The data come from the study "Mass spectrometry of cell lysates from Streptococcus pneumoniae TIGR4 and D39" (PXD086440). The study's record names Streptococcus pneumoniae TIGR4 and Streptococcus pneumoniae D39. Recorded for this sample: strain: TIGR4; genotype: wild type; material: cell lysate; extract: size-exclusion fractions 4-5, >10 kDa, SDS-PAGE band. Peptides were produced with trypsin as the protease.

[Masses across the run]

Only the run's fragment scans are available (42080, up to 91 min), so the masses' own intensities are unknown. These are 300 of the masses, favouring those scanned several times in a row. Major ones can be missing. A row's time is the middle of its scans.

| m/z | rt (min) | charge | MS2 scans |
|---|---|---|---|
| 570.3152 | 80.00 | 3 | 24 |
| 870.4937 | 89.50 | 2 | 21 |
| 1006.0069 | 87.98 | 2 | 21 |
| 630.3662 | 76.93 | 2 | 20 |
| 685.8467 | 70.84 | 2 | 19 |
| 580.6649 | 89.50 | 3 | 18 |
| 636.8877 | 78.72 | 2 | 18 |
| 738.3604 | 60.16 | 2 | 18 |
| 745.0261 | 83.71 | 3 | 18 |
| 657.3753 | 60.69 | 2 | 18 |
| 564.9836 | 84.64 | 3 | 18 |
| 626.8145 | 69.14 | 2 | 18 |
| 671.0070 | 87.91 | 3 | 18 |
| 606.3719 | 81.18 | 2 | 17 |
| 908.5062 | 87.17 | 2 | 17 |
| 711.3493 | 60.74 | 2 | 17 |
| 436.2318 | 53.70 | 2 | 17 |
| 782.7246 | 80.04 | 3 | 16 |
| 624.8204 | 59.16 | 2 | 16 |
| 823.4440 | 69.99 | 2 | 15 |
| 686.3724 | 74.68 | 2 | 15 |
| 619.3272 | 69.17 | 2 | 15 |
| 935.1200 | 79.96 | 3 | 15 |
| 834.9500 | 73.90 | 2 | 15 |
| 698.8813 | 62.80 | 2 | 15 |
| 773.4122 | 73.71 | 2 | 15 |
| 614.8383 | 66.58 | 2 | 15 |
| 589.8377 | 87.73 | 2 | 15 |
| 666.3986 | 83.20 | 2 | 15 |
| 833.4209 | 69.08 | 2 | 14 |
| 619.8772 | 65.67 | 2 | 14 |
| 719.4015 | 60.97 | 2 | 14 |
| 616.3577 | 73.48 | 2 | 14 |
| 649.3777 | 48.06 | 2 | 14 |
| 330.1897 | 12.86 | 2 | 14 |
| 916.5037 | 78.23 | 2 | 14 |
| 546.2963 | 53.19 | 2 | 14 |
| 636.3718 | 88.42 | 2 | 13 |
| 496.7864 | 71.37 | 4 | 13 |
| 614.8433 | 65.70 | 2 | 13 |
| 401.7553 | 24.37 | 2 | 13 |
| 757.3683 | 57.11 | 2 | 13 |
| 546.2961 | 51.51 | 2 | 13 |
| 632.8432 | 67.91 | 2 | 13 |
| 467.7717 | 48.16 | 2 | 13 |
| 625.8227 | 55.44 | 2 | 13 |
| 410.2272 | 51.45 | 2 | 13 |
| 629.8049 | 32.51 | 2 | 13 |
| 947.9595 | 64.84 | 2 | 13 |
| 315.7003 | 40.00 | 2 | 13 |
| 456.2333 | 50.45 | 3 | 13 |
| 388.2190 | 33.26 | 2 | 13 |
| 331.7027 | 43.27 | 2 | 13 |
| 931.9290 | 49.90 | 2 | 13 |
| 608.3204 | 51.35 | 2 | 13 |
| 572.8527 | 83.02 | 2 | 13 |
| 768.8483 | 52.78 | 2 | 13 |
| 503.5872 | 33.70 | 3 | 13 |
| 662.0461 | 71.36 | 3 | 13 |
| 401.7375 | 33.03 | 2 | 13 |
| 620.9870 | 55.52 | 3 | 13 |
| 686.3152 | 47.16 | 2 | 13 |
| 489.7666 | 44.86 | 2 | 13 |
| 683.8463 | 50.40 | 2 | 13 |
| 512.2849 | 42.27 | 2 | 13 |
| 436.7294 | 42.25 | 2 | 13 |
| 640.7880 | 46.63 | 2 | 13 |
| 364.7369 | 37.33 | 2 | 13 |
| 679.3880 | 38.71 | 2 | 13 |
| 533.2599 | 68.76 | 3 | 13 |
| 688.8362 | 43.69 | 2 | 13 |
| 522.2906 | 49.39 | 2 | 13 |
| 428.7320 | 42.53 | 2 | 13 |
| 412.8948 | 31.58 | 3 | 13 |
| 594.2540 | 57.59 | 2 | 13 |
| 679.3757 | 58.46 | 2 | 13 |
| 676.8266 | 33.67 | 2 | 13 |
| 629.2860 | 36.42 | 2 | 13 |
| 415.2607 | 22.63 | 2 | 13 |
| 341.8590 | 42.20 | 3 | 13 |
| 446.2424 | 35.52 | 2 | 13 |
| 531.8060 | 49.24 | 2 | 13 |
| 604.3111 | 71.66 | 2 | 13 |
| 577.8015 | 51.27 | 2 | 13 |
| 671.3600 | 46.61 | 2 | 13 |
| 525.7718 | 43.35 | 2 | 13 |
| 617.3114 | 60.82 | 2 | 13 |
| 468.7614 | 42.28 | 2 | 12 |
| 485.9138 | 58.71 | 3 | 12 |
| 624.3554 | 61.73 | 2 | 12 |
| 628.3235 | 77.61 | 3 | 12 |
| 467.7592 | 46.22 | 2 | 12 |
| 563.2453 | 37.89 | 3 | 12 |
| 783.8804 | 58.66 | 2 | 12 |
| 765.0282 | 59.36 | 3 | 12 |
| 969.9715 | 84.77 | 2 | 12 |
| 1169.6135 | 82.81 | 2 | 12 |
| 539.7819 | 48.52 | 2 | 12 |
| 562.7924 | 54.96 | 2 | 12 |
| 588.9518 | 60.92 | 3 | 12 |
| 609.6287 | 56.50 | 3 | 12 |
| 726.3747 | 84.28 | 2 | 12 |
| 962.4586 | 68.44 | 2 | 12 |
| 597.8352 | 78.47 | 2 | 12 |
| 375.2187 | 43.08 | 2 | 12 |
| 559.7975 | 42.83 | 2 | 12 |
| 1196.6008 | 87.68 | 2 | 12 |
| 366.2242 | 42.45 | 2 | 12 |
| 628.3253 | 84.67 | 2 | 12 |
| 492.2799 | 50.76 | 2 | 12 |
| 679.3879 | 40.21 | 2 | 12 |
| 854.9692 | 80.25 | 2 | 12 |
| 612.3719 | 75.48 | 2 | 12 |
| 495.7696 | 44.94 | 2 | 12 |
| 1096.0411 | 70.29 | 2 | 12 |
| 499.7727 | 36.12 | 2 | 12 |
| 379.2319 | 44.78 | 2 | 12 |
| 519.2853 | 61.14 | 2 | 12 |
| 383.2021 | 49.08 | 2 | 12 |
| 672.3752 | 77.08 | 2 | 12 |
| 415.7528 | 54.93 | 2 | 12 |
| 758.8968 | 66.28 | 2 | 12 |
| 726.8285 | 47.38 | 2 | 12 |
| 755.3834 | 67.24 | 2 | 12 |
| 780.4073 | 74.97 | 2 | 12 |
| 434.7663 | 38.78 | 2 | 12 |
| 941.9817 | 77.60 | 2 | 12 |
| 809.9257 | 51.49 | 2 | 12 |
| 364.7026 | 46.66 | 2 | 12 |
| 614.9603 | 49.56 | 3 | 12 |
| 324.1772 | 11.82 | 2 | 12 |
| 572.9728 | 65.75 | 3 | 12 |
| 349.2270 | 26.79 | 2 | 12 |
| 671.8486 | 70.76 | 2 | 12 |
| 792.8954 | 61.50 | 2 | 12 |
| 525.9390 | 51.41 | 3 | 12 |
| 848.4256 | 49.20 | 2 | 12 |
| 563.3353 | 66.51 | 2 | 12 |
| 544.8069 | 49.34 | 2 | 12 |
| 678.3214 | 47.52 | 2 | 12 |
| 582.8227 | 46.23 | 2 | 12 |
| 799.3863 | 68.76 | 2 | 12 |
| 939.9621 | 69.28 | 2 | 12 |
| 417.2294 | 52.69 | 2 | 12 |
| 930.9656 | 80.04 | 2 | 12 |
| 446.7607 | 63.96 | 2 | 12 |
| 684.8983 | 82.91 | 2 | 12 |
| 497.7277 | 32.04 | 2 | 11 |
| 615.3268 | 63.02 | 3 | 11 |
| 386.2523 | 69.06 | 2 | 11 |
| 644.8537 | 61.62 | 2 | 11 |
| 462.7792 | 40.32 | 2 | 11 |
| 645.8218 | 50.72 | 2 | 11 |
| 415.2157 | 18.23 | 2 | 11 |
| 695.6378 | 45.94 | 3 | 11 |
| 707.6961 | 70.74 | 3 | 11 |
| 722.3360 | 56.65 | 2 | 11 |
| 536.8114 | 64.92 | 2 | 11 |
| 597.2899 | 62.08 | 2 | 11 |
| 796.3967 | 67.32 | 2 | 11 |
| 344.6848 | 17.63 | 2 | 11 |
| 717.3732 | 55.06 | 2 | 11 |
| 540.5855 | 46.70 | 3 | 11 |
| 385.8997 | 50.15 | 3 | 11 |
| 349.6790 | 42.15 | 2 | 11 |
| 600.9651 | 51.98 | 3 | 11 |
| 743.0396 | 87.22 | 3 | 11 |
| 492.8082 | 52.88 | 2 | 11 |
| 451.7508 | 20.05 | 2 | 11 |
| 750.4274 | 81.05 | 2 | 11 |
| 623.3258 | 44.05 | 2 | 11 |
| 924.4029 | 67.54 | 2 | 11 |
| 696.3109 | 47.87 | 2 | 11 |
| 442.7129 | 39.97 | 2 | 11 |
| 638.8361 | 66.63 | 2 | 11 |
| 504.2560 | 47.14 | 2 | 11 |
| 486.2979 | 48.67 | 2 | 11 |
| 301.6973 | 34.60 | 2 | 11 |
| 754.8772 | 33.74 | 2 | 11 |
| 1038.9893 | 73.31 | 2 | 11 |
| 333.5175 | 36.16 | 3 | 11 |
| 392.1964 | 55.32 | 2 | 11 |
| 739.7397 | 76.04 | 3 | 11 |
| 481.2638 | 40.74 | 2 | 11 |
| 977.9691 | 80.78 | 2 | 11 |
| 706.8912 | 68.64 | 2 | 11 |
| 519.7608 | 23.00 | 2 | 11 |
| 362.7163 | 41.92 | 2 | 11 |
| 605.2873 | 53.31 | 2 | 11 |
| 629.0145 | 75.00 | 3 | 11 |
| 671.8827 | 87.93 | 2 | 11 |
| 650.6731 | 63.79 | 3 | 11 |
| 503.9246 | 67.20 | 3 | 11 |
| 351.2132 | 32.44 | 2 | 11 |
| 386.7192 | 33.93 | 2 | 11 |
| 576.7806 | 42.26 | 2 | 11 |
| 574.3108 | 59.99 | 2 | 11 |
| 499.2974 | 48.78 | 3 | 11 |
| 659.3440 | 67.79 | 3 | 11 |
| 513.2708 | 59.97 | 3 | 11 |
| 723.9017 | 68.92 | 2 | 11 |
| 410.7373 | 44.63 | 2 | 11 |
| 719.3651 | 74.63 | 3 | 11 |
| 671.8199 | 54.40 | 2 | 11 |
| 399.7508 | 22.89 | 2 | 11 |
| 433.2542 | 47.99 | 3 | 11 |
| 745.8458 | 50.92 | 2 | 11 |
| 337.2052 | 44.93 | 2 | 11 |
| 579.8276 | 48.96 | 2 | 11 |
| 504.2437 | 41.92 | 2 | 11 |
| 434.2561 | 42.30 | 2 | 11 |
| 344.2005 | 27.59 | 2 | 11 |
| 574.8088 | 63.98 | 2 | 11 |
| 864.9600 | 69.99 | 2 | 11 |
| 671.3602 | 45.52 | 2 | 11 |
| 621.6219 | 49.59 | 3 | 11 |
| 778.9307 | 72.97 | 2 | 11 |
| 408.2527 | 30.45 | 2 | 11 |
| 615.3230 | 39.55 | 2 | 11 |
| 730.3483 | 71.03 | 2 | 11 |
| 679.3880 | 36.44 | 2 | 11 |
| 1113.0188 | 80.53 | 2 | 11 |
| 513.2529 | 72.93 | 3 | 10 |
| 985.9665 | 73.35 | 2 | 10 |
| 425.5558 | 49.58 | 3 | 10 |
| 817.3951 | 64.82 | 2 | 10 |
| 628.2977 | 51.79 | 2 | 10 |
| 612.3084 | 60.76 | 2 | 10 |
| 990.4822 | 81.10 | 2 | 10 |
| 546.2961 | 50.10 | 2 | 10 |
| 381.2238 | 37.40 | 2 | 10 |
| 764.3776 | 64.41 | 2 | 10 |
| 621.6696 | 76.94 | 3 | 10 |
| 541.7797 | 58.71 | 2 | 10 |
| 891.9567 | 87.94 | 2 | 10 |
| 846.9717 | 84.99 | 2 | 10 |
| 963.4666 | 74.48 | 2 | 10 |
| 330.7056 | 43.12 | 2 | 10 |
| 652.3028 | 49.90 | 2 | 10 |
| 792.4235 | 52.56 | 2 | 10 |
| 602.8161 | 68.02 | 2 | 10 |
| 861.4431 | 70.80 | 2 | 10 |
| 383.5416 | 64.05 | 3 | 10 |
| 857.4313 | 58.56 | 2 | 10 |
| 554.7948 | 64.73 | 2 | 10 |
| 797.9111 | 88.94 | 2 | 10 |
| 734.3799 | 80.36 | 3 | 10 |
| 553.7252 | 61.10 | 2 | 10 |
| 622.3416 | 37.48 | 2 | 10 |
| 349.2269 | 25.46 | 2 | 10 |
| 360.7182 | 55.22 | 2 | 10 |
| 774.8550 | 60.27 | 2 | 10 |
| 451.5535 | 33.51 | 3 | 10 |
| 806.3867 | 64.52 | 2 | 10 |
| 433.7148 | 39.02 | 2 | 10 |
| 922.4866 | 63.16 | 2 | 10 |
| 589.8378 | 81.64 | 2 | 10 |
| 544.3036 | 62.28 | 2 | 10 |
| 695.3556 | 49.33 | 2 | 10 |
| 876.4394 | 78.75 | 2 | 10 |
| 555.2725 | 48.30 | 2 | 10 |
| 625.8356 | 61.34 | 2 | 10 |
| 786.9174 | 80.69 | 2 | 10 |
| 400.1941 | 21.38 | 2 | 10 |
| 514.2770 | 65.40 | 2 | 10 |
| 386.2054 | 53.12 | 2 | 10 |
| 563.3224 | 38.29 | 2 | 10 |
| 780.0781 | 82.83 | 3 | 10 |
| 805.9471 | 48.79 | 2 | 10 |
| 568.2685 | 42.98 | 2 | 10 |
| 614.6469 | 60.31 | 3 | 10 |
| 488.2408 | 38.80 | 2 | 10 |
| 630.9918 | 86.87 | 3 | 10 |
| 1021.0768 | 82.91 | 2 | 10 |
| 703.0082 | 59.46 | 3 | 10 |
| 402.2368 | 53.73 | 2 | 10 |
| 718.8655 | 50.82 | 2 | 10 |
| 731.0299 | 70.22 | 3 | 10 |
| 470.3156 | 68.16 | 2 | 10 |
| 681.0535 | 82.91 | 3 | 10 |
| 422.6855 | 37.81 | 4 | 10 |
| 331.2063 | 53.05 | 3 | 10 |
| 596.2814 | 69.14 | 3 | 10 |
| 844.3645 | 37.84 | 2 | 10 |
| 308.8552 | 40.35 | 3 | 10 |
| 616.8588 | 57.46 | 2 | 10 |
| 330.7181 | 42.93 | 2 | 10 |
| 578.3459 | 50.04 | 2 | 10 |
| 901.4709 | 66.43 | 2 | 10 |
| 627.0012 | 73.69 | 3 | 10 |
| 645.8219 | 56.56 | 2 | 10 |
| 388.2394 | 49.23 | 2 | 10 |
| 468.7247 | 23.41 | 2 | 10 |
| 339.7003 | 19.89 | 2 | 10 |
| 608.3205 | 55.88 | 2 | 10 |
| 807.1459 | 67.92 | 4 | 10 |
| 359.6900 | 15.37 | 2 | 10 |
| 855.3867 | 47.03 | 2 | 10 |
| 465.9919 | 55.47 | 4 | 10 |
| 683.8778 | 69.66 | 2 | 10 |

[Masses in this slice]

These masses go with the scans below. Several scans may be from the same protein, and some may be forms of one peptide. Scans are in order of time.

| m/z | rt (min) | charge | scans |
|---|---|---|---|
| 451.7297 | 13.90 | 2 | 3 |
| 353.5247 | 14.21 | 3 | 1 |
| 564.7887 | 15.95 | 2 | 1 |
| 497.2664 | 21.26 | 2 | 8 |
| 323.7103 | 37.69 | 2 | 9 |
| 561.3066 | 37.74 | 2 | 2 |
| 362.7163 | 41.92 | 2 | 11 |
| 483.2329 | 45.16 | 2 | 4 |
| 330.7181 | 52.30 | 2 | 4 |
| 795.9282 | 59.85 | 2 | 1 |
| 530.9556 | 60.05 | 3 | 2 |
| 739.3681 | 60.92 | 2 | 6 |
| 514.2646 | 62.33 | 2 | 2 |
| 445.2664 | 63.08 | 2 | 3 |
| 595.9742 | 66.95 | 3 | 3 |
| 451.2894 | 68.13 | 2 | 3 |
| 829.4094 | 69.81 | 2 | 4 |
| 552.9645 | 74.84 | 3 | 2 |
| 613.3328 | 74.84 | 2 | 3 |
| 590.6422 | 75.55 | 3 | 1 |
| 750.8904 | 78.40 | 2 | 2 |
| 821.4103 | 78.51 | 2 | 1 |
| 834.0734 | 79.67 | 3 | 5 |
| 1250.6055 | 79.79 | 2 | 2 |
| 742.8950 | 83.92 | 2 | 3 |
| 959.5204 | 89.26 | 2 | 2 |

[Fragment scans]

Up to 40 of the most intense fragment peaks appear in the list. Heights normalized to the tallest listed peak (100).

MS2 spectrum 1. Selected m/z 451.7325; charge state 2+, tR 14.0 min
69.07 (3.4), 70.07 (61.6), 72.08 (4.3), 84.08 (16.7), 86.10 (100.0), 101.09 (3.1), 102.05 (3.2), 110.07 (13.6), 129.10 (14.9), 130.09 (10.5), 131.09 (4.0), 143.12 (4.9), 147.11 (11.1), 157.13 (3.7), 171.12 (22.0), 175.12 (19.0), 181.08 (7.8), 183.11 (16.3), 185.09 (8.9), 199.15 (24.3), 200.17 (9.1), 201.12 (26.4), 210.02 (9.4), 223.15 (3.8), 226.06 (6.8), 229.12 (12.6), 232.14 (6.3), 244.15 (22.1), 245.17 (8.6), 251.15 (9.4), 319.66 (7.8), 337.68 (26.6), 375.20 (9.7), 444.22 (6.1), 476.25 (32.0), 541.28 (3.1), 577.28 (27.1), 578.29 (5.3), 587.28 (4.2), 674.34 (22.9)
Matched peaks: 70.07 is imm(P), 86.10 is imm(L/I), 102.05 is imm(E), 175.12 is y1, 201.12 is a2, 229.12 is b2, 337.68 is y6++, 375.20 is y3, 476.25 is y4, 674.34 is y6
Candidate: IDPTTAER
Probability: 95%

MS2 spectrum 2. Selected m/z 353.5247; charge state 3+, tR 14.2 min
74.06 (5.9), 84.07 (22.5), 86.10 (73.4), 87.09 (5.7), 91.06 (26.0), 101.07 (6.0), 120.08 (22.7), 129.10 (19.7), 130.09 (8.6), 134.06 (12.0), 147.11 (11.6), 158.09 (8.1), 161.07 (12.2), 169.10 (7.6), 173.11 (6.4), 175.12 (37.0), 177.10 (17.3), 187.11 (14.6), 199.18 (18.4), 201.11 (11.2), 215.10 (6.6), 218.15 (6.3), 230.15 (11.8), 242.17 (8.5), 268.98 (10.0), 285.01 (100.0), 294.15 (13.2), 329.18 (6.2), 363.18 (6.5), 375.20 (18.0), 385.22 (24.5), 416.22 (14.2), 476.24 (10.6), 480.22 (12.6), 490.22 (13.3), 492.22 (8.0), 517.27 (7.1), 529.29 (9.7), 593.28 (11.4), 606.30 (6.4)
Against scan 1, this peptide measures about 156.10 Da heavier. Recurring here: that scan's y1, y3 and y4. Shifted by that mass: scan 1's b2 to 385.22 (b3 here).
Matched peaks: 74.06 is imm(T), 86.10 is imm(L/I), 158.09 is y1-NH3, 175.12 is y1, 375.20 is y3, 385.22 is b3, 476.24 is y4
Candidate: RIDPTTAER
Probability: 99%

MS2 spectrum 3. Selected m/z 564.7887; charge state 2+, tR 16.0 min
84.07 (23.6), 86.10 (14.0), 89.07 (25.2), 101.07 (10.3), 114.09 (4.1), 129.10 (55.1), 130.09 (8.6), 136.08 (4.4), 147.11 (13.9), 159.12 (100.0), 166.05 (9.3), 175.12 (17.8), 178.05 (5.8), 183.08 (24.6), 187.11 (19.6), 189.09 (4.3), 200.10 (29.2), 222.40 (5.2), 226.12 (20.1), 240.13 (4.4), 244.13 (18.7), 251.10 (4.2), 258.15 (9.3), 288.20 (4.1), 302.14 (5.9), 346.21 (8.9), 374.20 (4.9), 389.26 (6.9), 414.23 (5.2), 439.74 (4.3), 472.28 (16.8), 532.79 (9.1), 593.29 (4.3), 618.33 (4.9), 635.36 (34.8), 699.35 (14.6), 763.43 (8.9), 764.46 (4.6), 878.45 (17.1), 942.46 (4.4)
Matched peaks: 86.10 is imm(L/I), 136.08 is imm(Y), 159.12 is a2, 175.12 is y1, 187.11 is b2, 288.20 is y2, 302.14 is b3, 389.26 is y3, 414.23 is y6++, 472.28 is y4-CH4SO, 532.79 is prec-CH4SO++, 593.29 is b5, 699.35 is y5, 942.46 is y7
Candidate: SVDKYM[+15.9949]TIR
Probability: 99%

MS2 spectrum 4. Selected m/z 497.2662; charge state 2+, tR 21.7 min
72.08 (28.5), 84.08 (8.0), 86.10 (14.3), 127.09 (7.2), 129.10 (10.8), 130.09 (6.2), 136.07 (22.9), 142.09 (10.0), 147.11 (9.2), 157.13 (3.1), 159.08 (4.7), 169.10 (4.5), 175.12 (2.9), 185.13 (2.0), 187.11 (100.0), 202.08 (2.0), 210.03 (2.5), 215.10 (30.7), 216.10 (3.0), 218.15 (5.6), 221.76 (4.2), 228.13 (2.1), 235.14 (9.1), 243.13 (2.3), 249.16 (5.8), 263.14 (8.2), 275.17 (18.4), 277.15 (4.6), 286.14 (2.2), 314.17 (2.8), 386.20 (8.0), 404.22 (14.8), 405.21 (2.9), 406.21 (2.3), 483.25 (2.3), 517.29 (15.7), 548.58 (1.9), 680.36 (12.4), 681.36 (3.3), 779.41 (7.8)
Matched peaks: 72.08 is imm(V), 84.08 is imm(K-NH3), 86.10 is imm(L/I), 129.10 is y1-H2O, 130.09 is y1-NH3, 136.07 is imm(Y), 147.11 is y1, 187.11 is a2, 215.10 is b2, 218.15 is y2, 235.14 is internal VY-CO, 243.13 is internal IE, 249.16 is internal YI-CO, 263.14 is internal VY, 275.17 is y3, 277.15 is internal YI, 314.17 is b3, 386.20 is y4-H2O, 404.22 is y4, 517.29 is y5, 680.36 is y6
Candidate: DVVYIEGAK
Probability: 99%

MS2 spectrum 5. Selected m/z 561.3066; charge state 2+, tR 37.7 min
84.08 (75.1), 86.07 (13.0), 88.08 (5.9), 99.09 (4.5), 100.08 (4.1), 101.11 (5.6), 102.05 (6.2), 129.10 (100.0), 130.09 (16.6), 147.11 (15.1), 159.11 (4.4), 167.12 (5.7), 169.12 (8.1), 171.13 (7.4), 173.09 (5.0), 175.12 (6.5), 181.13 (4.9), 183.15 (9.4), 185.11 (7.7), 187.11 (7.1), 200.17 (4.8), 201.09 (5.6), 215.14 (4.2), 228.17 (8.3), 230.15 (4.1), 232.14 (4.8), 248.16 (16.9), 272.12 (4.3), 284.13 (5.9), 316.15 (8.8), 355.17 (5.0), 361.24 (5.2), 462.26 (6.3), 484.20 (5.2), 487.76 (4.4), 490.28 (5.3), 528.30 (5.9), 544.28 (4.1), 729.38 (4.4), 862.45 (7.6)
Matched peaks: nothing assigned
Candidate: unknown

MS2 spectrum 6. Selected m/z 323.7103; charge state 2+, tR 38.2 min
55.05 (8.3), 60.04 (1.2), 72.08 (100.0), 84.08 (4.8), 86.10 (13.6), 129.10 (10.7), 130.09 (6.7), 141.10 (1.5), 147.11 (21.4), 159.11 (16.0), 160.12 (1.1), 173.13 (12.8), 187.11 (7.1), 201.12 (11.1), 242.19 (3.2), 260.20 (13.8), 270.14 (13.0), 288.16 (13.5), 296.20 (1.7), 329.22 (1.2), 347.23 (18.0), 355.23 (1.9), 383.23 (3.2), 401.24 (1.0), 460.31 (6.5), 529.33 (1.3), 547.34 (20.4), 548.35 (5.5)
Matched peaks: nothing assigned
Candidate: no reliable match

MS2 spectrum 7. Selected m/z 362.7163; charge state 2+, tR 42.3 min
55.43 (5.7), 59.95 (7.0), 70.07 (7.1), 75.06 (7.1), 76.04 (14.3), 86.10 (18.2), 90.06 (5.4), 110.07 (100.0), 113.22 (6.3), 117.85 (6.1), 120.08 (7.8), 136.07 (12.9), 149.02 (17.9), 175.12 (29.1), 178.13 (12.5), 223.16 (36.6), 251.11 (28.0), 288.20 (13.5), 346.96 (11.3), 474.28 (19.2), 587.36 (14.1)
Matched peaks: nothing assigned
Candidate: no confident match

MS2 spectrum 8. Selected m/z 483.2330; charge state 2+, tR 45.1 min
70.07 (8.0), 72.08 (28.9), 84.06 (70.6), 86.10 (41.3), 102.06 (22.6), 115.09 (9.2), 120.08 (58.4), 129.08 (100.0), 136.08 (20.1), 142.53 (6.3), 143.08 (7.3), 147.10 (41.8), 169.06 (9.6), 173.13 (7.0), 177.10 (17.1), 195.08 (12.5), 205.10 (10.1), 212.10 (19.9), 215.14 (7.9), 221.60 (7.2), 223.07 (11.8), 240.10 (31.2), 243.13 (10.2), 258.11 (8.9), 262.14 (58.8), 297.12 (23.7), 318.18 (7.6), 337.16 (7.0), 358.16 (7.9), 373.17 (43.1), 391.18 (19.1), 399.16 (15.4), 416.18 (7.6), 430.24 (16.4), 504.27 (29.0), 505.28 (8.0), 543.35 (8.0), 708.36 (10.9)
Matched peaks: 86.10 is imm(L/I), 102.06 is a1, 120.08 is imm(F), 177.10 is internal GF-CO, 205.10 is internal GF, 215.14 is internal LE-CO, 240.10 is b2-H2O, 243.13 is internal LE, 258.11 is b2, 262.14 is y2, 297.12 is b3-H2O, 358.16 is internal LED, 373.17 is y3-H2O, 391.18 is y3, 504.27 is y4, 708.36 is y6
Candidate: EQGFLEDK
Probability: 99%

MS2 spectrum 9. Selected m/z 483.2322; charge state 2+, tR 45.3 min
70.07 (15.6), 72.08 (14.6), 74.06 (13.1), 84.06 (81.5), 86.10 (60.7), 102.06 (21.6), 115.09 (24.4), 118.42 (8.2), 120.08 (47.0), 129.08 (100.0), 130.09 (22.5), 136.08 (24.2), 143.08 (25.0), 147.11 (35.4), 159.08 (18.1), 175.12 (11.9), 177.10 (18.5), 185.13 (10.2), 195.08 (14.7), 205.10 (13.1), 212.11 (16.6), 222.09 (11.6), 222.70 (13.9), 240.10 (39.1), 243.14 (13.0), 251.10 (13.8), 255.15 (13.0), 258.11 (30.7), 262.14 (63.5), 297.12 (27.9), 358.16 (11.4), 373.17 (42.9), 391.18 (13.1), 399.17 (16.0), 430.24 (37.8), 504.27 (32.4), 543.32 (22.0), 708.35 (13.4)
Same precursor as scan 8 and at about the same time. The peaks in common include that scan's b2, y2, y3 and y4.
Matched peaks: 86.10 is imm(L/I), 102.06 is a1, 120.08 is imm(F), 130.09 is y1-NH3, 147.11 is y1, 177.10 is internal GF-CO, 205.10 is internal GF, 240.10 is b2-H2O, 243.14 is internal LE, 258.11 is b2, 262.14 is y2, 297.12 is b3-H2O, 358.16 is internal LED, 373.17 is y3-H2O, 391.18 is y3, 504.27 is y4, 708.35 is y6
Candidate: EQGFLEDK
Probability: 99%

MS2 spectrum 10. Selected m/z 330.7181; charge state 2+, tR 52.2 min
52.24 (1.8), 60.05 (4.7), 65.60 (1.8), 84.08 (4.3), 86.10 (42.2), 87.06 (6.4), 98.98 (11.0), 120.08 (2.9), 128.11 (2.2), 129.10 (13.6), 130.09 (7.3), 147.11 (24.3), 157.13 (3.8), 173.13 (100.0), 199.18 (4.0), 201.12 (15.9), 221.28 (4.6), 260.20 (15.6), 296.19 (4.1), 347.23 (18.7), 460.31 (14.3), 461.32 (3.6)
Matched peaks: nothing assigned
Candidate: not identified

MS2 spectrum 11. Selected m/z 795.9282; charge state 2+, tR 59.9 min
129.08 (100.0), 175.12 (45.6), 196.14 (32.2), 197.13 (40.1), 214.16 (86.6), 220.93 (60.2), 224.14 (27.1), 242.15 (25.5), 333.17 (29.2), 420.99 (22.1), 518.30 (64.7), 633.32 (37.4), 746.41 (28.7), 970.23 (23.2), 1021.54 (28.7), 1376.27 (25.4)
Matched peaks: 214.16 is a2, 224.14 is b2-H2O, 242.15 is b2, 518.30 is y5, 633.32 is y6, 746.41 is y7, 1021.54 is y10
Candidate: QILSQGFALDGKGEK
Probability: 90%

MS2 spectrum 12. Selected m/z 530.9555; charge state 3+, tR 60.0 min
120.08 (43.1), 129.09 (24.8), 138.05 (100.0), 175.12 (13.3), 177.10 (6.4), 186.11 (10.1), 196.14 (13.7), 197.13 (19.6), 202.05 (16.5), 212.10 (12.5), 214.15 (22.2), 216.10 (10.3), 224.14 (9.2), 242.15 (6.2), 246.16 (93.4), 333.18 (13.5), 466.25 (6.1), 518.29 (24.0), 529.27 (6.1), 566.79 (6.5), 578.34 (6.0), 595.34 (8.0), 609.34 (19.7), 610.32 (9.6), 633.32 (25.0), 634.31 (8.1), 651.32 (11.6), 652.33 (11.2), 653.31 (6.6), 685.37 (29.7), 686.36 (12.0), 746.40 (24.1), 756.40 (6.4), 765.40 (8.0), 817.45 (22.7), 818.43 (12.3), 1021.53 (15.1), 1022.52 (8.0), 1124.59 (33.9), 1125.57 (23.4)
The same neutral mass as scan 11, in a different charge state and at about the same time. Recurring here: that scan's b2, y5, y6, y7 and y10.
Matched peaks: 120.08 is imm(F), 214.15 is a2, 224.14 is b2-H2O, 242.15 is b2, 333.18 is y3, 518.29 is y5, 566.79 is y11-NH3++, 609.34 is b6-H2O, 610.32 is b6-NH3, 633.32 is y6, 746.40 is y7, 756.40 is b7-H2O, 817.45 is y8, 1021.53 is y10
Candidate: QILSQGFALDGKGEK
Probability: 99%

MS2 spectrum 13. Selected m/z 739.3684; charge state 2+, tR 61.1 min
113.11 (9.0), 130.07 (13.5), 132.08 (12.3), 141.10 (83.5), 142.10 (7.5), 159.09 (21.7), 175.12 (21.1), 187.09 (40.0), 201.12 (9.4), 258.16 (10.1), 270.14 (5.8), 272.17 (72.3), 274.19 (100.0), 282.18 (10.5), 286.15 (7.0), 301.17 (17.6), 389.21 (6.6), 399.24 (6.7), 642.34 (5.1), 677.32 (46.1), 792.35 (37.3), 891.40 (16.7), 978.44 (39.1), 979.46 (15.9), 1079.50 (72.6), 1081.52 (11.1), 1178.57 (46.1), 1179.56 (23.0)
Matched peaks: 159.09 is imm(W), 175.12 is y1, 201.12 is internal VT, 258.16 is internal WV-CO, 272.17 is a2, 274.19 is y2, 286.15 is internal WV, 389.21 is y3, 399.24 is b3, 677.32 is y6, 792.35 is y7, 978.44 is y9, 1079.50 is y10, 1178.57 is y11
Candidate: LWVTSVDSSNDVR
Probability: 99%

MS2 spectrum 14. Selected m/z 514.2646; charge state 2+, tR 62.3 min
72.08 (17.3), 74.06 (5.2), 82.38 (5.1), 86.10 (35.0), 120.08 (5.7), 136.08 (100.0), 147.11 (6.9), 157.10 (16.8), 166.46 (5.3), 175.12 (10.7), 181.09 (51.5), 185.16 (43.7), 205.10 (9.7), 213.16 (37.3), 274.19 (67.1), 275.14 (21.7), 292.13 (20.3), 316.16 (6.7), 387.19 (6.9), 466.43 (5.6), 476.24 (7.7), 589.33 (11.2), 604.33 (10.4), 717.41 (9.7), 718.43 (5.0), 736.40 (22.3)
Matched peaks: 72.08 is imm(V), 86.10 is imm(L/I), 120.08 is imm(F), 136.08 is imm(Y), 175.12 is y1, 274.19 is y2, 292.13 is b2, 476.24 is y4, 589.33 is y5, 736.40 is y6
Candidate: YQFLSDVR
Probability: 99%

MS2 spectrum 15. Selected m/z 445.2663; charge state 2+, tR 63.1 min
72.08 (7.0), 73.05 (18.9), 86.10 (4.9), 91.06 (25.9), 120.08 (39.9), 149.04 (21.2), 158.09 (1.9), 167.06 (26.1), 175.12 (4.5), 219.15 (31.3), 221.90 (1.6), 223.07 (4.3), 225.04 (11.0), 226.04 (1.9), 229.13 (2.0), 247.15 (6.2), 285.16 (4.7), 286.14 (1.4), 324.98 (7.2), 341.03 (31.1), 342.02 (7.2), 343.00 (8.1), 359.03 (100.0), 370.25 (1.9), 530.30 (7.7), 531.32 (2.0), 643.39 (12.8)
Matched peaks: 72.08 is imm(V), 86.10 is imm(L/I), 120.08 is imm(F), 158.09 is y1-NH3, 175.12 is y1, 219.15 is a2, 229.13 is y2-NH3, 247.15 is b2, 285.16 is internal LGN, 530.30 is y5, 643.39 is y6
Candidate: FVLGNIAR
Probability: 90%

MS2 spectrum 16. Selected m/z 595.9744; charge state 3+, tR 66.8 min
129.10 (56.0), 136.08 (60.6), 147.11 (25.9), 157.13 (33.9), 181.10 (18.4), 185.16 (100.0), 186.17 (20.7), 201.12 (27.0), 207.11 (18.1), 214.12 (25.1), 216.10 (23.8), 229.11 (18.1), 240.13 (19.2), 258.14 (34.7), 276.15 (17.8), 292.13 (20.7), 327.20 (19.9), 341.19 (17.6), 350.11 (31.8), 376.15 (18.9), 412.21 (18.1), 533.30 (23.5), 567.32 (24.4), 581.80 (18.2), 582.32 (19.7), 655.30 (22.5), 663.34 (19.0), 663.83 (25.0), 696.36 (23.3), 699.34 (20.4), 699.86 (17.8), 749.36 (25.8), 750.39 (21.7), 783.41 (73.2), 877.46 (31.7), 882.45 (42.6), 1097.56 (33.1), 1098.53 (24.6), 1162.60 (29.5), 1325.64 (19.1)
Matched peaks: 129.10 is y1-H2O, 136.08 is imm(Y), 147.11 is y1, 201.12 is b2, 350.11 is internal SM[+15.9949]D, 567.32 is y4, 696.36 is y5, 783.41 is y6, 882.45 is y7, 1097.56 is y9
Candidate: ISM[+15.9949]DILSQVSETYRK
Probability: 99%

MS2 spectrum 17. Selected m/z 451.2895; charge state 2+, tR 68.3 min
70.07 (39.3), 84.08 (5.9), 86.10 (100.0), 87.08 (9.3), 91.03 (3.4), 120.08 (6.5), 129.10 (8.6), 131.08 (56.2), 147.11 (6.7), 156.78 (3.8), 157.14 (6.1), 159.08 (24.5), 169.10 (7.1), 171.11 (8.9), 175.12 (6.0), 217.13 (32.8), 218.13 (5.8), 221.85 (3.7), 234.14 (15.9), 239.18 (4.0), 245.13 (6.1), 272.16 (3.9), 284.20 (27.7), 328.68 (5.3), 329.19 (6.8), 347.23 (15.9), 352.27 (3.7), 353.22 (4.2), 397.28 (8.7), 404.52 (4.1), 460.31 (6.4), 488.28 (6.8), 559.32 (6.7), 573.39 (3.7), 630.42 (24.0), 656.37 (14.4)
Matched peaks: 84.08 is imm(K-NH3), 86.10 is imm(L/I), 129.10 is y1-H2O, 131.08 is a2, 147.11 is y1, 159.08 is b2, 171.11 is internal IG, 234.14 is y2, 272.16 is b3, 284.20 is internal IGL, 347.23 is y3, 397.28 is internal IGLI, 460.31 is y4, 573.39 is y5, 630.42 is y6
Candidate: SAIGLILSK
Probability: 99%

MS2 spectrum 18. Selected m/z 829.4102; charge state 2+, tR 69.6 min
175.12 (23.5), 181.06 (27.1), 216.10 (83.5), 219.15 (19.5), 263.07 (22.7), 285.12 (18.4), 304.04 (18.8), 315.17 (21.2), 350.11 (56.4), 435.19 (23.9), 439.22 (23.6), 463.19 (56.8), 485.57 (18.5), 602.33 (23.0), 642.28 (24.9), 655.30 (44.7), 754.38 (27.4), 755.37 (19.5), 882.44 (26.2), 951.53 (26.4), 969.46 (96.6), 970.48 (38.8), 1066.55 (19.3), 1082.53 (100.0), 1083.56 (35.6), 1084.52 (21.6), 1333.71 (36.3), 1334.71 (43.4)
Matched peaks: 175.12 is y1, 350.11 is internal SM[+15.9949]D, 463.19 is b4, 655.30 is y5, 754.38 is y6, 882.44 is y7, 969.46 is y8, 1082.53 is y9
Candidate: ISM[+15.9949]DILSQVSETYR
Probability: 99%

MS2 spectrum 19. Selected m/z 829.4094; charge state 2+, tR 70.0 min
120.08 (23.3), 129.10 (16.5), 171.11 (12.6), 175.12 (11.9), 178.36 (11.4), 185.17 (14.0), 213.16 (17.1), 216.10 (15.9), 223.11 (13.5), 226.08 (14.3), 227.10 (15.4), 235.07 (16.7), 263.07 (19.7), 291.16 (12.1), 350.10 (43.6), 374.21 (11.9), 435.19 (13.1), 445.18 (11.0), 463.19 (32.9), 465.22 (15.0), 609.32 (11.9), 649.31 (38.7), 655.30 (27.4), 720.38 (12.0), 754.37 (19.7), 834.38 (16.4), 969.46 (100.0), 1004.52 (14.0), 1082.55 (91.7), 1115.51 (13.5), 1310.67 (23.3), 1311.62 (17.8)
The same precursor as scan 18 and at about the same time. Shared peaks include scan 18's b4, y1, y5, y6, y8 and y9.
Matched peaks: 175.12 is y1, 216.10 is internal SQ, 235.07 is internal SM[+15.9949], 350.10 is internal SM[+15.9949]D, 435.19 is a4, 445.18 is b4-H2O, 463.19 is b4, 655.30 is y5, 754.37 is y6, 969.46 is y8, 1082.55 is y9, 1310.67 is y11
Candidate: ISM[+15.9949]DILSQVSETYR
Probability: 99%

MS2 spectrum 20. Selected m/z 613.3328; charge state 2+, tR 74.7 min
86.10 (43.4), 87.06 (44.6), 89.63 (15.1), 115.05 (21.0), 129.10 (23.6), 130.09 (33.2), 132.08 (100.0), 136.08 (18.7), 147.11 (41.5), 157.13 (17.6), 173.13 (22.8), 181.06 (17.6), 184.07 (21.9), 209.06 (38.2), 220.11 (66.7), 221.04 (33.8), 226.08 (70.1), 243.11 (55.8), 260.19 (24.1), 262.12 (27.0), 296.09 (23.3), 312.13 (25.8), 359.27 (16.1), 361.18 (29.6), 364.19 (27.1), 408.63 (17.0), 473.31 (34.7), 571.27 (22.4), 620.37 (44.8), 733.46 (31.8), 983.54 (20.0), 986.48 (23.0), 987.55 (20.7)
Matched peaks: 86.10 is imm(L/I), 87.06 is a1, 129.10 is y1-H2O, 130.09 is y1-NH3, 136.08 is imm(Y), 147.11 is y1, 226.08 is b2-NH3, 243.11 is b2, 260.19 is y2, 262.12 is internal FN, 312.13 is b3-H2O, 359.27 is y3, 361.18 is internal FNV, 473.31 is y4, 620.37 is y5, 733.46 is y6, 983.54 is y8
Candidate: NQSYLFNVLK
Probability: 99%

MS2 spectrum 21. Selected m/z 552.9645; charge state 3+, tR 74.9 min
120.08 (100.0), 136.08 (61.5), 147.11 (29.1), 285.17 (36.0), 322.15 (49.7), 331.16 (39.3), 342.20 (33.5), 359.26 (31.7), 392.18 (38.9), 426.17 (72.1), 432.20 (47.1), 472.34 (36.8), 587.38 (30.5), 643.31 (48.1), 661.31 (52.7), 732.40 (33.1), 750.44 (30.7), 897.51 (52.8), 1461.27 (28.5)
Matched peaks: 120.08 is imm(F), 136.08 is imm(Y), 147.11 is y1, 285.17 is b2, 322.15 is b5-H2O++, 331.16 is b5++, 359.26 is y3, 426.17 is internal FYD, 432.20 is b3, 472.34 is y4, 587.38 is y5, 643.31 is b5-H2O, 661.31 is b5, 750.44 is y6, 897.51 is y7
Candidate: RQM[+15.9949]QTVFYDILVK
Probability: 99%

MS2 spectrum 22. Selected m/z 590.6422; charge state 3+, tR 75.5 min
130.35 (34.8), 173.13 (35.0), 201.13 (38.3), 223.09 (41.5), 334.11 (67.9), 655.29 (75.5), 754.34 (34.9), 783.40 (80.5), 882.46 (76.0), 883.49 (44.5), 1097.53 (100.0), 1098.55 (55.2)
Compared with scan 16, the neutral mass is about 16.00 Da lighter. Shared peaks include scan 16's b2, y6 and y7.
Matched peaks: 173.13 is a2, 201.13 is b2, 334.11 is internal SMD, 783.40 is y6, 882.46 is y7
Candidate: ISMDILSQVSETYRK
Probability: 60%
Other contenders: anything else 40%

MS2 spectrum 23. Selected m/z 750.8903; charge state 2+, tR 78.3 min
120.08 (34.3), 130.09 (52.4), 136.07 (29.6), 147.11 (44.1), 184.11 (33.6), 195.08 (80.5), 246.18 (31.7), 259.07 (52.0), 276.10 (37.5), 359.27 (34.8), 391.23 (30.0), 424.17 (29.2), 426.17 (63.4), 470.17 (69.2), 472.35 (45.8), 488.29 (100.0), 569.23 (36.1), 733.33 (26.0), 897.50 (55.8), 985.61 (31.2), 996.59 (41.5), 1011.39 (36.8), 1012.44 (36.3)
Relative to scan 21, the neutral mass is about 156.11 Da lighter. Shared peaks include that scan's y1, y3, y4 and y7. Moved by the same mass: that scan's b3 to 276.10 (b2 here).
Matched peaks: 120.08 is imm(F), 130.09 is y1-NH3, 136.07 is imm(Y), 147.11 is y1, 246.18 is y2, 259.07 is b2-NH3, 276.10 is b2, 359.27 is y3, 426.17 is internal FYD, 472.35 is y4, 733.33 is b6-H2O, 897.50 is y7, 996.59 is y8
Candidate: QM[+15.9949]QTVFYDILVK
Probability: 99%

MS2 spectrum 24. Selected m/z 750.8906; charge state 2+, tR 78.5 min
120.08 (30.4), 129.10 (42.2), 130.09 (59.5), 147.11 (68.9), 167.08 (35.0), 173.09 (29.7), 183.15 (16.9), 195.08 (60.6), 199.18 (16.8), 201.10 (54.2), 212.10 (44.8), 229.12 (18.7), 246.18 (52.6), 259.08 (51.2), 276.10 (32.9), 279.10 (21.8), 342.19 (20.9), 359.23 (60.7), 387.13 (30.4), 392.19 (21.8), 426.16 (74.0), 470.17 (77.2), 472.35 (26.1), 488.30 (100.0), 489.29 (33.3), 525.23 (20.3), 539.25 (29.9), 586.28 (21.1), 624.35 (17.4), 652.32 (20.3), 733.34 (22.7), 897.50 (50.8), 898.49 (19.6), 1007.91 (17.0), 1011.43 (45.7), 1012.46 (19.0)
Same precursor as scan 23 and at about the same time. Recurring here: scan 23's b2, y1, y2, y4 and y7.
Matched peaks: 120.08 is imm(F), 129.10 is y1-H2O, 130.09 is y1-NH3, 147.11 is y1, 212.10 is b2-CH4SO, 246.18 is y2, 259.08 is b2-NH3, 276.10 is b2, 387.13 is b3-NH3, 472.35 is y4, 539.25 is internal FYDI, 733.34 is b6-H2O, 897.50 is y7, 1011.43 is b8-H2O
Candidate: QM[+15.9949]QTVFYDILVK
Probability: 90%

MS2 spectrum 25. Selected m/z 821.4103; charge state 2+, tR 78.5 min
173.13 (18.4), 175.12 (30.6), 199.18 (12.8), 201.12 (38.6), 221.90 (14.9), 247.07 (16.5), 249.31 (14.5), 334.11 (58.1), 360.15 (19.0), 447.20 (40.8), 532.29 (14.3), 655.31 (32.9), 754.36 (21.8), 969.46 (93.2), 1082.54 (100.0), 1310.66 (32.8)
Relative to scan 19, this peptide measures about 16.00 Da lighter. The peaks in common include that scan's y1, y5, y6, y8, y9 and y11. Moved by the same mass: scan 19's b4 to 447.20.
Matched peaks: 173.13 is a2, 175.12 is y1, 201.12 is b2, 334.11 is internal SMD, 447.20 is b4, 655.31 is y5, 754.36 is y6, 969.46 is y8, 1082.54 is y9, 1310.66 is y11
Candidate: ISMDILSQVSETYR
Probability: 99%

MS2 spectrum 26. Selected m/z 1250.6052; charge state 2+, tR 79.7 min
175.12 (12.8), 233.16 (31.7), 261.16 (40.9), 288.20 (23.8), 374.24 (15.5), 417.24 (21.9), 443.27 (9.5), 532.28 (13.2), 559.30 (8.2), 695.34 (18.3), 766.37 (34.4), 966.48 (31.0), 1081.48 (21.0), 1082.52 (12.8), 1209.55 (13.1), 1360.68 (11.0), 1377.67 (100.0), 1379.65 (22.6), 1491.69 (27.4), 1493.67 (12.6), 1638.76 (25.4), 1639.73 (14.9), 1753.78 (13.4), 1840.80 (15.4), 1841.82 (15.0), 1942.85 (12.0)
Matched peaks: 175.12 is y1, 233.16 is a2, 261.16 is b2, 288.20 is y2, 374.24 is b3, 417.24 is y3, 532.28 is y4, 695.34 is y5, 766.37 is y6, 966.48 is y8, 1209.55 is y10, 1377.67 is y12, 1491.69 is y13, 1638.76 is y14, 1753.78 is y15, 1840.80 is y16
Candidate: FLIANTSDFNPAQDTVAYDELR
Probability: 98%

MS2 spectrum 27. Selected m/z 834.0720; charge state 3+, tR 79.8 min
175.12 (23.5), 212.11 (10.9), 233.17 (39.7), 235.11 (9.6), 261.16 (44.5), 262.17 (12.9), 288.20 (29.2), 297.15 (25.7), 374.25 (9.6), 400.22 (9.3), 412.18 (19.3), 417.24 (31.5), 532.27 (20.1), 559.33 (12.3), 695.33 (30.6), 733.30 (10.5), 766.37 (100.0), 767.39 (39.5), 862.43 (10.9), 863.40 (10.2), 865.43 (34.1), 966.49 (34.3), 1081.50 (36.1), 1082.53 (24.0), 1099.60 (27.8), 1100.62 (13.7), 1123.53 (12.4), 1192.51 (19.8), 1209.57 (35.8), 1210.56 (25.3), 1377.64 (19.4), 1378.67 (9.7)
The same neutral mass as scan 26, in a different charge state and at about the same time. Shared peaks include scan 26's y2, y3, y4, y5, y6, y8, y10 and y12.
Matched peaks: 175.12 is y1, 233.17 is a2, 235.11 is internal AY, 261.16 is b2, 288.20 is y2, 297.15 is internal PAQ, 374.25 is b3, 400.22 is y3-NH3, 412.18 is internal PAQD, 417.24 is y3, 532.27 is y4, 559.33 is b5, 695.33 is y5, 766.37 is y6, 862.43 is b8, 865.43 is y7, 966.49 is y8, 1081.50 is y9, 1123.53 is b10, 1209.57 is y10, 1377.64 is y12
Candidate: FLIANTSDFNPAQDTVAYDELR
Probability: 99%

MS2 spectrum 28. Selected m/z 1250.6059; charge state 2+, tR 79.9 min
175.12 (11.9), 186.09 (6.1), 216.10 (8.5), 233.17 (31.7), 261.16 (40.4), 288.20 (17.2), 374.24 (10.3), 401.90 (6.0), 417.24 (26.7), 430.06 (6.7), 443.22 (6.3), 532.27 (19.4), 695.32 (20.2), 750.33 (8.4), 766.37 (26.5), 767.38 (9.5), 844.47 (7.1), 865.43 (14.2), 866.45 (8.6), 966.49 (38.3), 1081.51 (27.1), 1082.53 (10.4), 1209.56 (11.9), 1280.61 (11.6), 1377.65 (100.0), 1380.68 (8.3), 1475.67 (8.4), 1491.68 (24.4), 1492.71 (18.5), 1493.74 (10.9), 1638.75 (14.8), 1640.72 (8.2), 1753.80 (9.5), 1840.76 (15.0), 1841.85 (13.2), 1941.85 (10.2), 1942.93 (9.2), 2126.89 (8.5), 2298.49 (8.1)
Same precursor as scan 26 and at about the same time. The peaks in common include that scan's y5, y6, y8, y10, y12, y13, y14 and y15.
Matched peaks: 175.12 is y1, 216.10 is internal NT, 233.17 is a2, 261.16 is b2, 288.20 is y2, 374.24 is b3, 417.24 is y3, 532.27 is y4, 695.32 is y5, 766.37 is y6, 865.43 is y7, 966.49 is y8, 1081.51 is y9, 1209.56 is y10, 1280.61 is y11, 1377.65 is y12, 1491.68 is y13, 1638.75 is y14, 1753.80 is y15, 1941.85 is y17
Candidate: FLIANTSDFNPAQDTVAYDELR
Probability: 99%

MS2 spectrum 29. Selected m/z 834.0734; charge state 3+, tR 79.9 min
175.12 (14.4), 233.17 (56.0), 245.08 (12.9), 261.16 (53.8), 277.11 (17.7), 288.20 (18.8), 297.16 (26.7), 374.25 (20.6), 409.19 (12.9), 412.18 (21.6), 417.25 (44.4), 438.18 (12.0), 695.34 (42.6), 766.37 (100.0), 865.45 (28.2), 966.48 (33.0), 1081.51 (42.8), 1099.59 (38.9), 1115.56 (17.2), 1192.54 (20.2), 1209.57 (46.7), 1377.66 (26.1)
Same neutral mass as scan 28, at another charge and at about the same time. The peaks in common include scan 28's y3, y5, y6, y7, y8, y9, y10 and y12.
Matched peaks: 175.12 is y1, 233.17 is a2, 245.08 is internal DE, 261.16 is b2, 288.20 is y2, 297.16 is internal PAQ, 374.25 is b3, 412.18 is internal PAQD, 417.25 is y3, 695.34 is y5, 766.37 is y6, 865.45 is y7, 966.48 is y8, 1081.51 is y9, 1192.54 is y10-NH3, 1209.57 is y10, 1377.66 is y12
Candidate: FLIANTSDFNPAQDTVAYDELR
Probability: 99%

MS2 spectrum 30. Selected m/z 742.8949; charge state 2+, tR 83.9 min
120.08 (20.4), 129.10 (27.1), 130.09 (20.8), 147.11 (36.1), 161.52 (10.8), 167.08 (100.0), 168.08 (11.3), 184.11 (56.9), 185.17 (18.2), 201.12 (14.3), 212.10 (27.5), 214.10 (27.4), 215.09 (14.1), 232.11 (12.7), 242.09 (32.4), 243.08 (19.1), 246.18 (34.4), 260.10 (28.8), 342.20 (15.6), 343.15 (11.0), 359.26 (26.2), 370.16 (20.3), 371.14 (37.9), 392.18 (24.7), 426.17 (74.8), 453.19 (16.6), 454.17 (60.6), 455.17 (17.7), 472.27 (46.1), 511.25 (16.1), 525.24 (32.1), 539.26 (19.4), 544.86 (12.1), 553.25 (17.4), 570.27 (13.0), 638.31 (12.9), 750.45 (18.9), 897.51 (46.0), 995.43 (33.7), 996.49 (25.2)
Compared with scan 23, the neutral mass is about 15.99 Da lighter. The peaks in common include that scan's y1, y2, y3 and y7. Shifted by that mass: that scan's b2 to 260.10.
Matched peaks: 120.08 is imm(F), 129.10 is y1-H2O, 130.09 is y1-NH3, 147.11 is y1, 232.11 is a2, 242.09 is b2-H2O, 243.08 is b2-NH3, 246.18 is y2, 260.10 is b2, 342.20 is internal DIL, 359.26 is y3, 370.16 is b3-H2O, 371.14 is b3-NH3, 392.18 is internal YDI, 426.17 is internal FYD, 525.24 is internal VFYD, 570.27 is b5-H2O, 750.45 is y6, 897.51 is y7, 995.43 is b8-H2O
Candidate: QMQTVFYDILVK
Probability: 99%

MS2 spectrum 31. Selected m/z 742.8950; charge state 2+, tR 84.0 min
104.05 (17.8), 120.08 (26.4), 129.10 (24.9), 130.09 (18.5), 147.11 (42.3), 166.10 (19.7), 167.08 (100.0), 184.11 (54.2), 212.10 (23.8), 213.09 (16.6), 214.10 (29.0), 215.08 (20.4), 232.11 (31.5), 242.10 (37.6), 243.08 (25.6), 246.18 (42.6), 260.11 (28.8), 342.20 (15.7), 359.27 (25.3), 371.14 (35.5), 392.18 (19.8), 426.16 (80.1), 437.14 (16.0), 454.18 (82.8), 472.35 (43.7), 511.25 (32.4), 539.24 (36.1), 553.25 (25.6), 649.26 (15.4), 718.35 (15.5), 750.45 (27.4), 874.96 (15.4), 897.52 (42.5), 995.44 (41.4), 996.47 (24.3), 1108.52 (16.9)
The same precursor as scan 30 and at about the same time. Shared peaks include scan 30's b2, y1, y2, y3, y6 and y7.
Matched peaks: 104.05 is imm(M), 120.08 is imm(F), 129.10 is y1-H2O, 130.09 is y1-NH3, 147.11 is y1, 232.11 is a2, 242.10 is b2-H2O, 243.08 is b2-NH3, 246.18 is y2, 260.11 is b2, 359.27 is y3, 371.14 is b3-NH3, 392.18 is internal YDI, 426.16 is internal FYD, 472.35 is y4, 750.45 is y6, 897.52 is y7, 995.44 is b8-H2O, 1108.52 is b9-H2O
Candidate: QMQTVFYDILVK
Probability: 99%

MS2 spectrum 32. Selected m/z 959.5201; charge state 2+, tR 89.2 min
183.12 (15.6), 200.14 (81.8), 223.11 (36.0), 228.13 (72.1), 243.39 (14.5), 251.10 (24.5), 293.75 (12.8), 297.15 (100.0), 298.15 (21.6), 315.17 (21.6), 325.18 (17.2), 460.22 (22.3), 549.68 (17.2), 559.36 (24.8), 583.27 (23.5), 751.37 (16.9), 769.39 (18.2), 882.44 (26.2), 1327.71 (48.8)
Matched peaks: 200.14 is a2, 228.13 is b2, 297.15 is b3-H2O, 315.17 is b3, 460.22 is b4-H2O, 559.36 is y4, 583.27 is internal PINEE, 1327.71 is y11
Candidate: NISYLPINEESVLLWK
Probability: 90%

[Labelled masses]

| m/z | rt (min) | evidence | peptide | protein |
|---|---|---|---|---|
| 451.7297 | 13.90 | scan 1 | IDPTTAER | ileS |
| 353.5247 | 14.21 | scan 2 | RIDPTTAER | ileS |
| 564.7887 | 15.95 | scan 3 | SVDKYM[+15.9949]TIR | ileS |
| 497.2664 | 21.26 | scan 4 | DVVYIEGAK | ileS |
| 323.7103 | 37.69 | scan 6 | unknown | - |
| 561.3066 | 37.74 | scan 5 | unknown | - |
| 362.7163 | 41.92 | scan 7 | unknown | - |
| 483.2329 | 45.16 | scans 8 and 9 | EQGFLEDK | cps4H |
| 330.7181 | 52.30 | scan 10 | unknown | - |
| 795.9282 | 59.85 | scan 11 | QILSQGFALDGKGEK | ileS |
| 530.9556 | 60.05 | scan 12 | QILSQGFALDGKGEK | ileS |
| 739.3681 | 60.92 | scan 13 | LWVTSVDSSNDVR | ileS |
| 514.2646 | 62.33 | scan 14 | YQFLSDVR | cps4H |
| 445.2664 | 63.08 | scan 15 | FVLGNIAR | cps4H |
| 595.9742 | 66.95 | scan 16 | ISM[+15.9949]DILSQVSETYRK | ileS |
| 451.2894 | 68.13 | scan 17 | SAIGLILSK | cps4H |
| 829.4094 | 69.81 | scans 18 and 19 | ISM[+15.9949]DILSQVSETYR | ileS |
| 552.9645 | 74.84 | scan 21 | RQM[+15.9949]QTVFYDILVK | ileS |
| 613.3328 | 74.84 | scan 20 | NQSYLFNVLK | cps4H |
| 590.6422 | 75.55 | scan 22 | ISMDILSQVSETYRK (uncertain) | ileS, if the peptide is right |
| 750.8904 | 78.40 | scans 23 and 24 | QM[+15.9949]QTVFYDILVK | ileS |
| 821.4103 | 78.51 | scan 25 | ISMDILSQVSETYR | ileS |
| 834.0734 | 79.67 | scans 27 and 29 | FLIANTSDFNPAQDTVAYDELR | ileS |
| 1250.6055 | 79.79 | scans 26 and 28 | FLIANTSDFNPAQDTVAYDELR | ileS |
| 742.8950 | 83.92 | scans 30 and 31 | QMQTVFYDILVK | ileS |
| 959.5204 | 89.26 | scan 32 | NISYLPINEESVLLWK | cps4H |

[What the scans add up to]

- Scans 1, 2, 3, 4, 11, 12, 13, 16, 18, 19, 21, 23, 24, 25, 26, 27, 28, 29, 30 and 31: 11 peptides of Isoleucine--tRNA ligase (ileS, Q04JB0). These scans cover residues 581-595, 620-647, 654-684, 726-734, 739-751 and 893-901 of its 930 residues. Scan 22 may belong here too.
- Scans 8, 9, 14, 15, 17, 20 and 32: 6 peptides of Capsular polysaccharide biosynthesis protein Cps4H (cps4H, A0A0H2UNF4). These scans cover residues 42-49, 93-101, 175-182, 195-202, 208-217 and 310-325 of its 372 residues.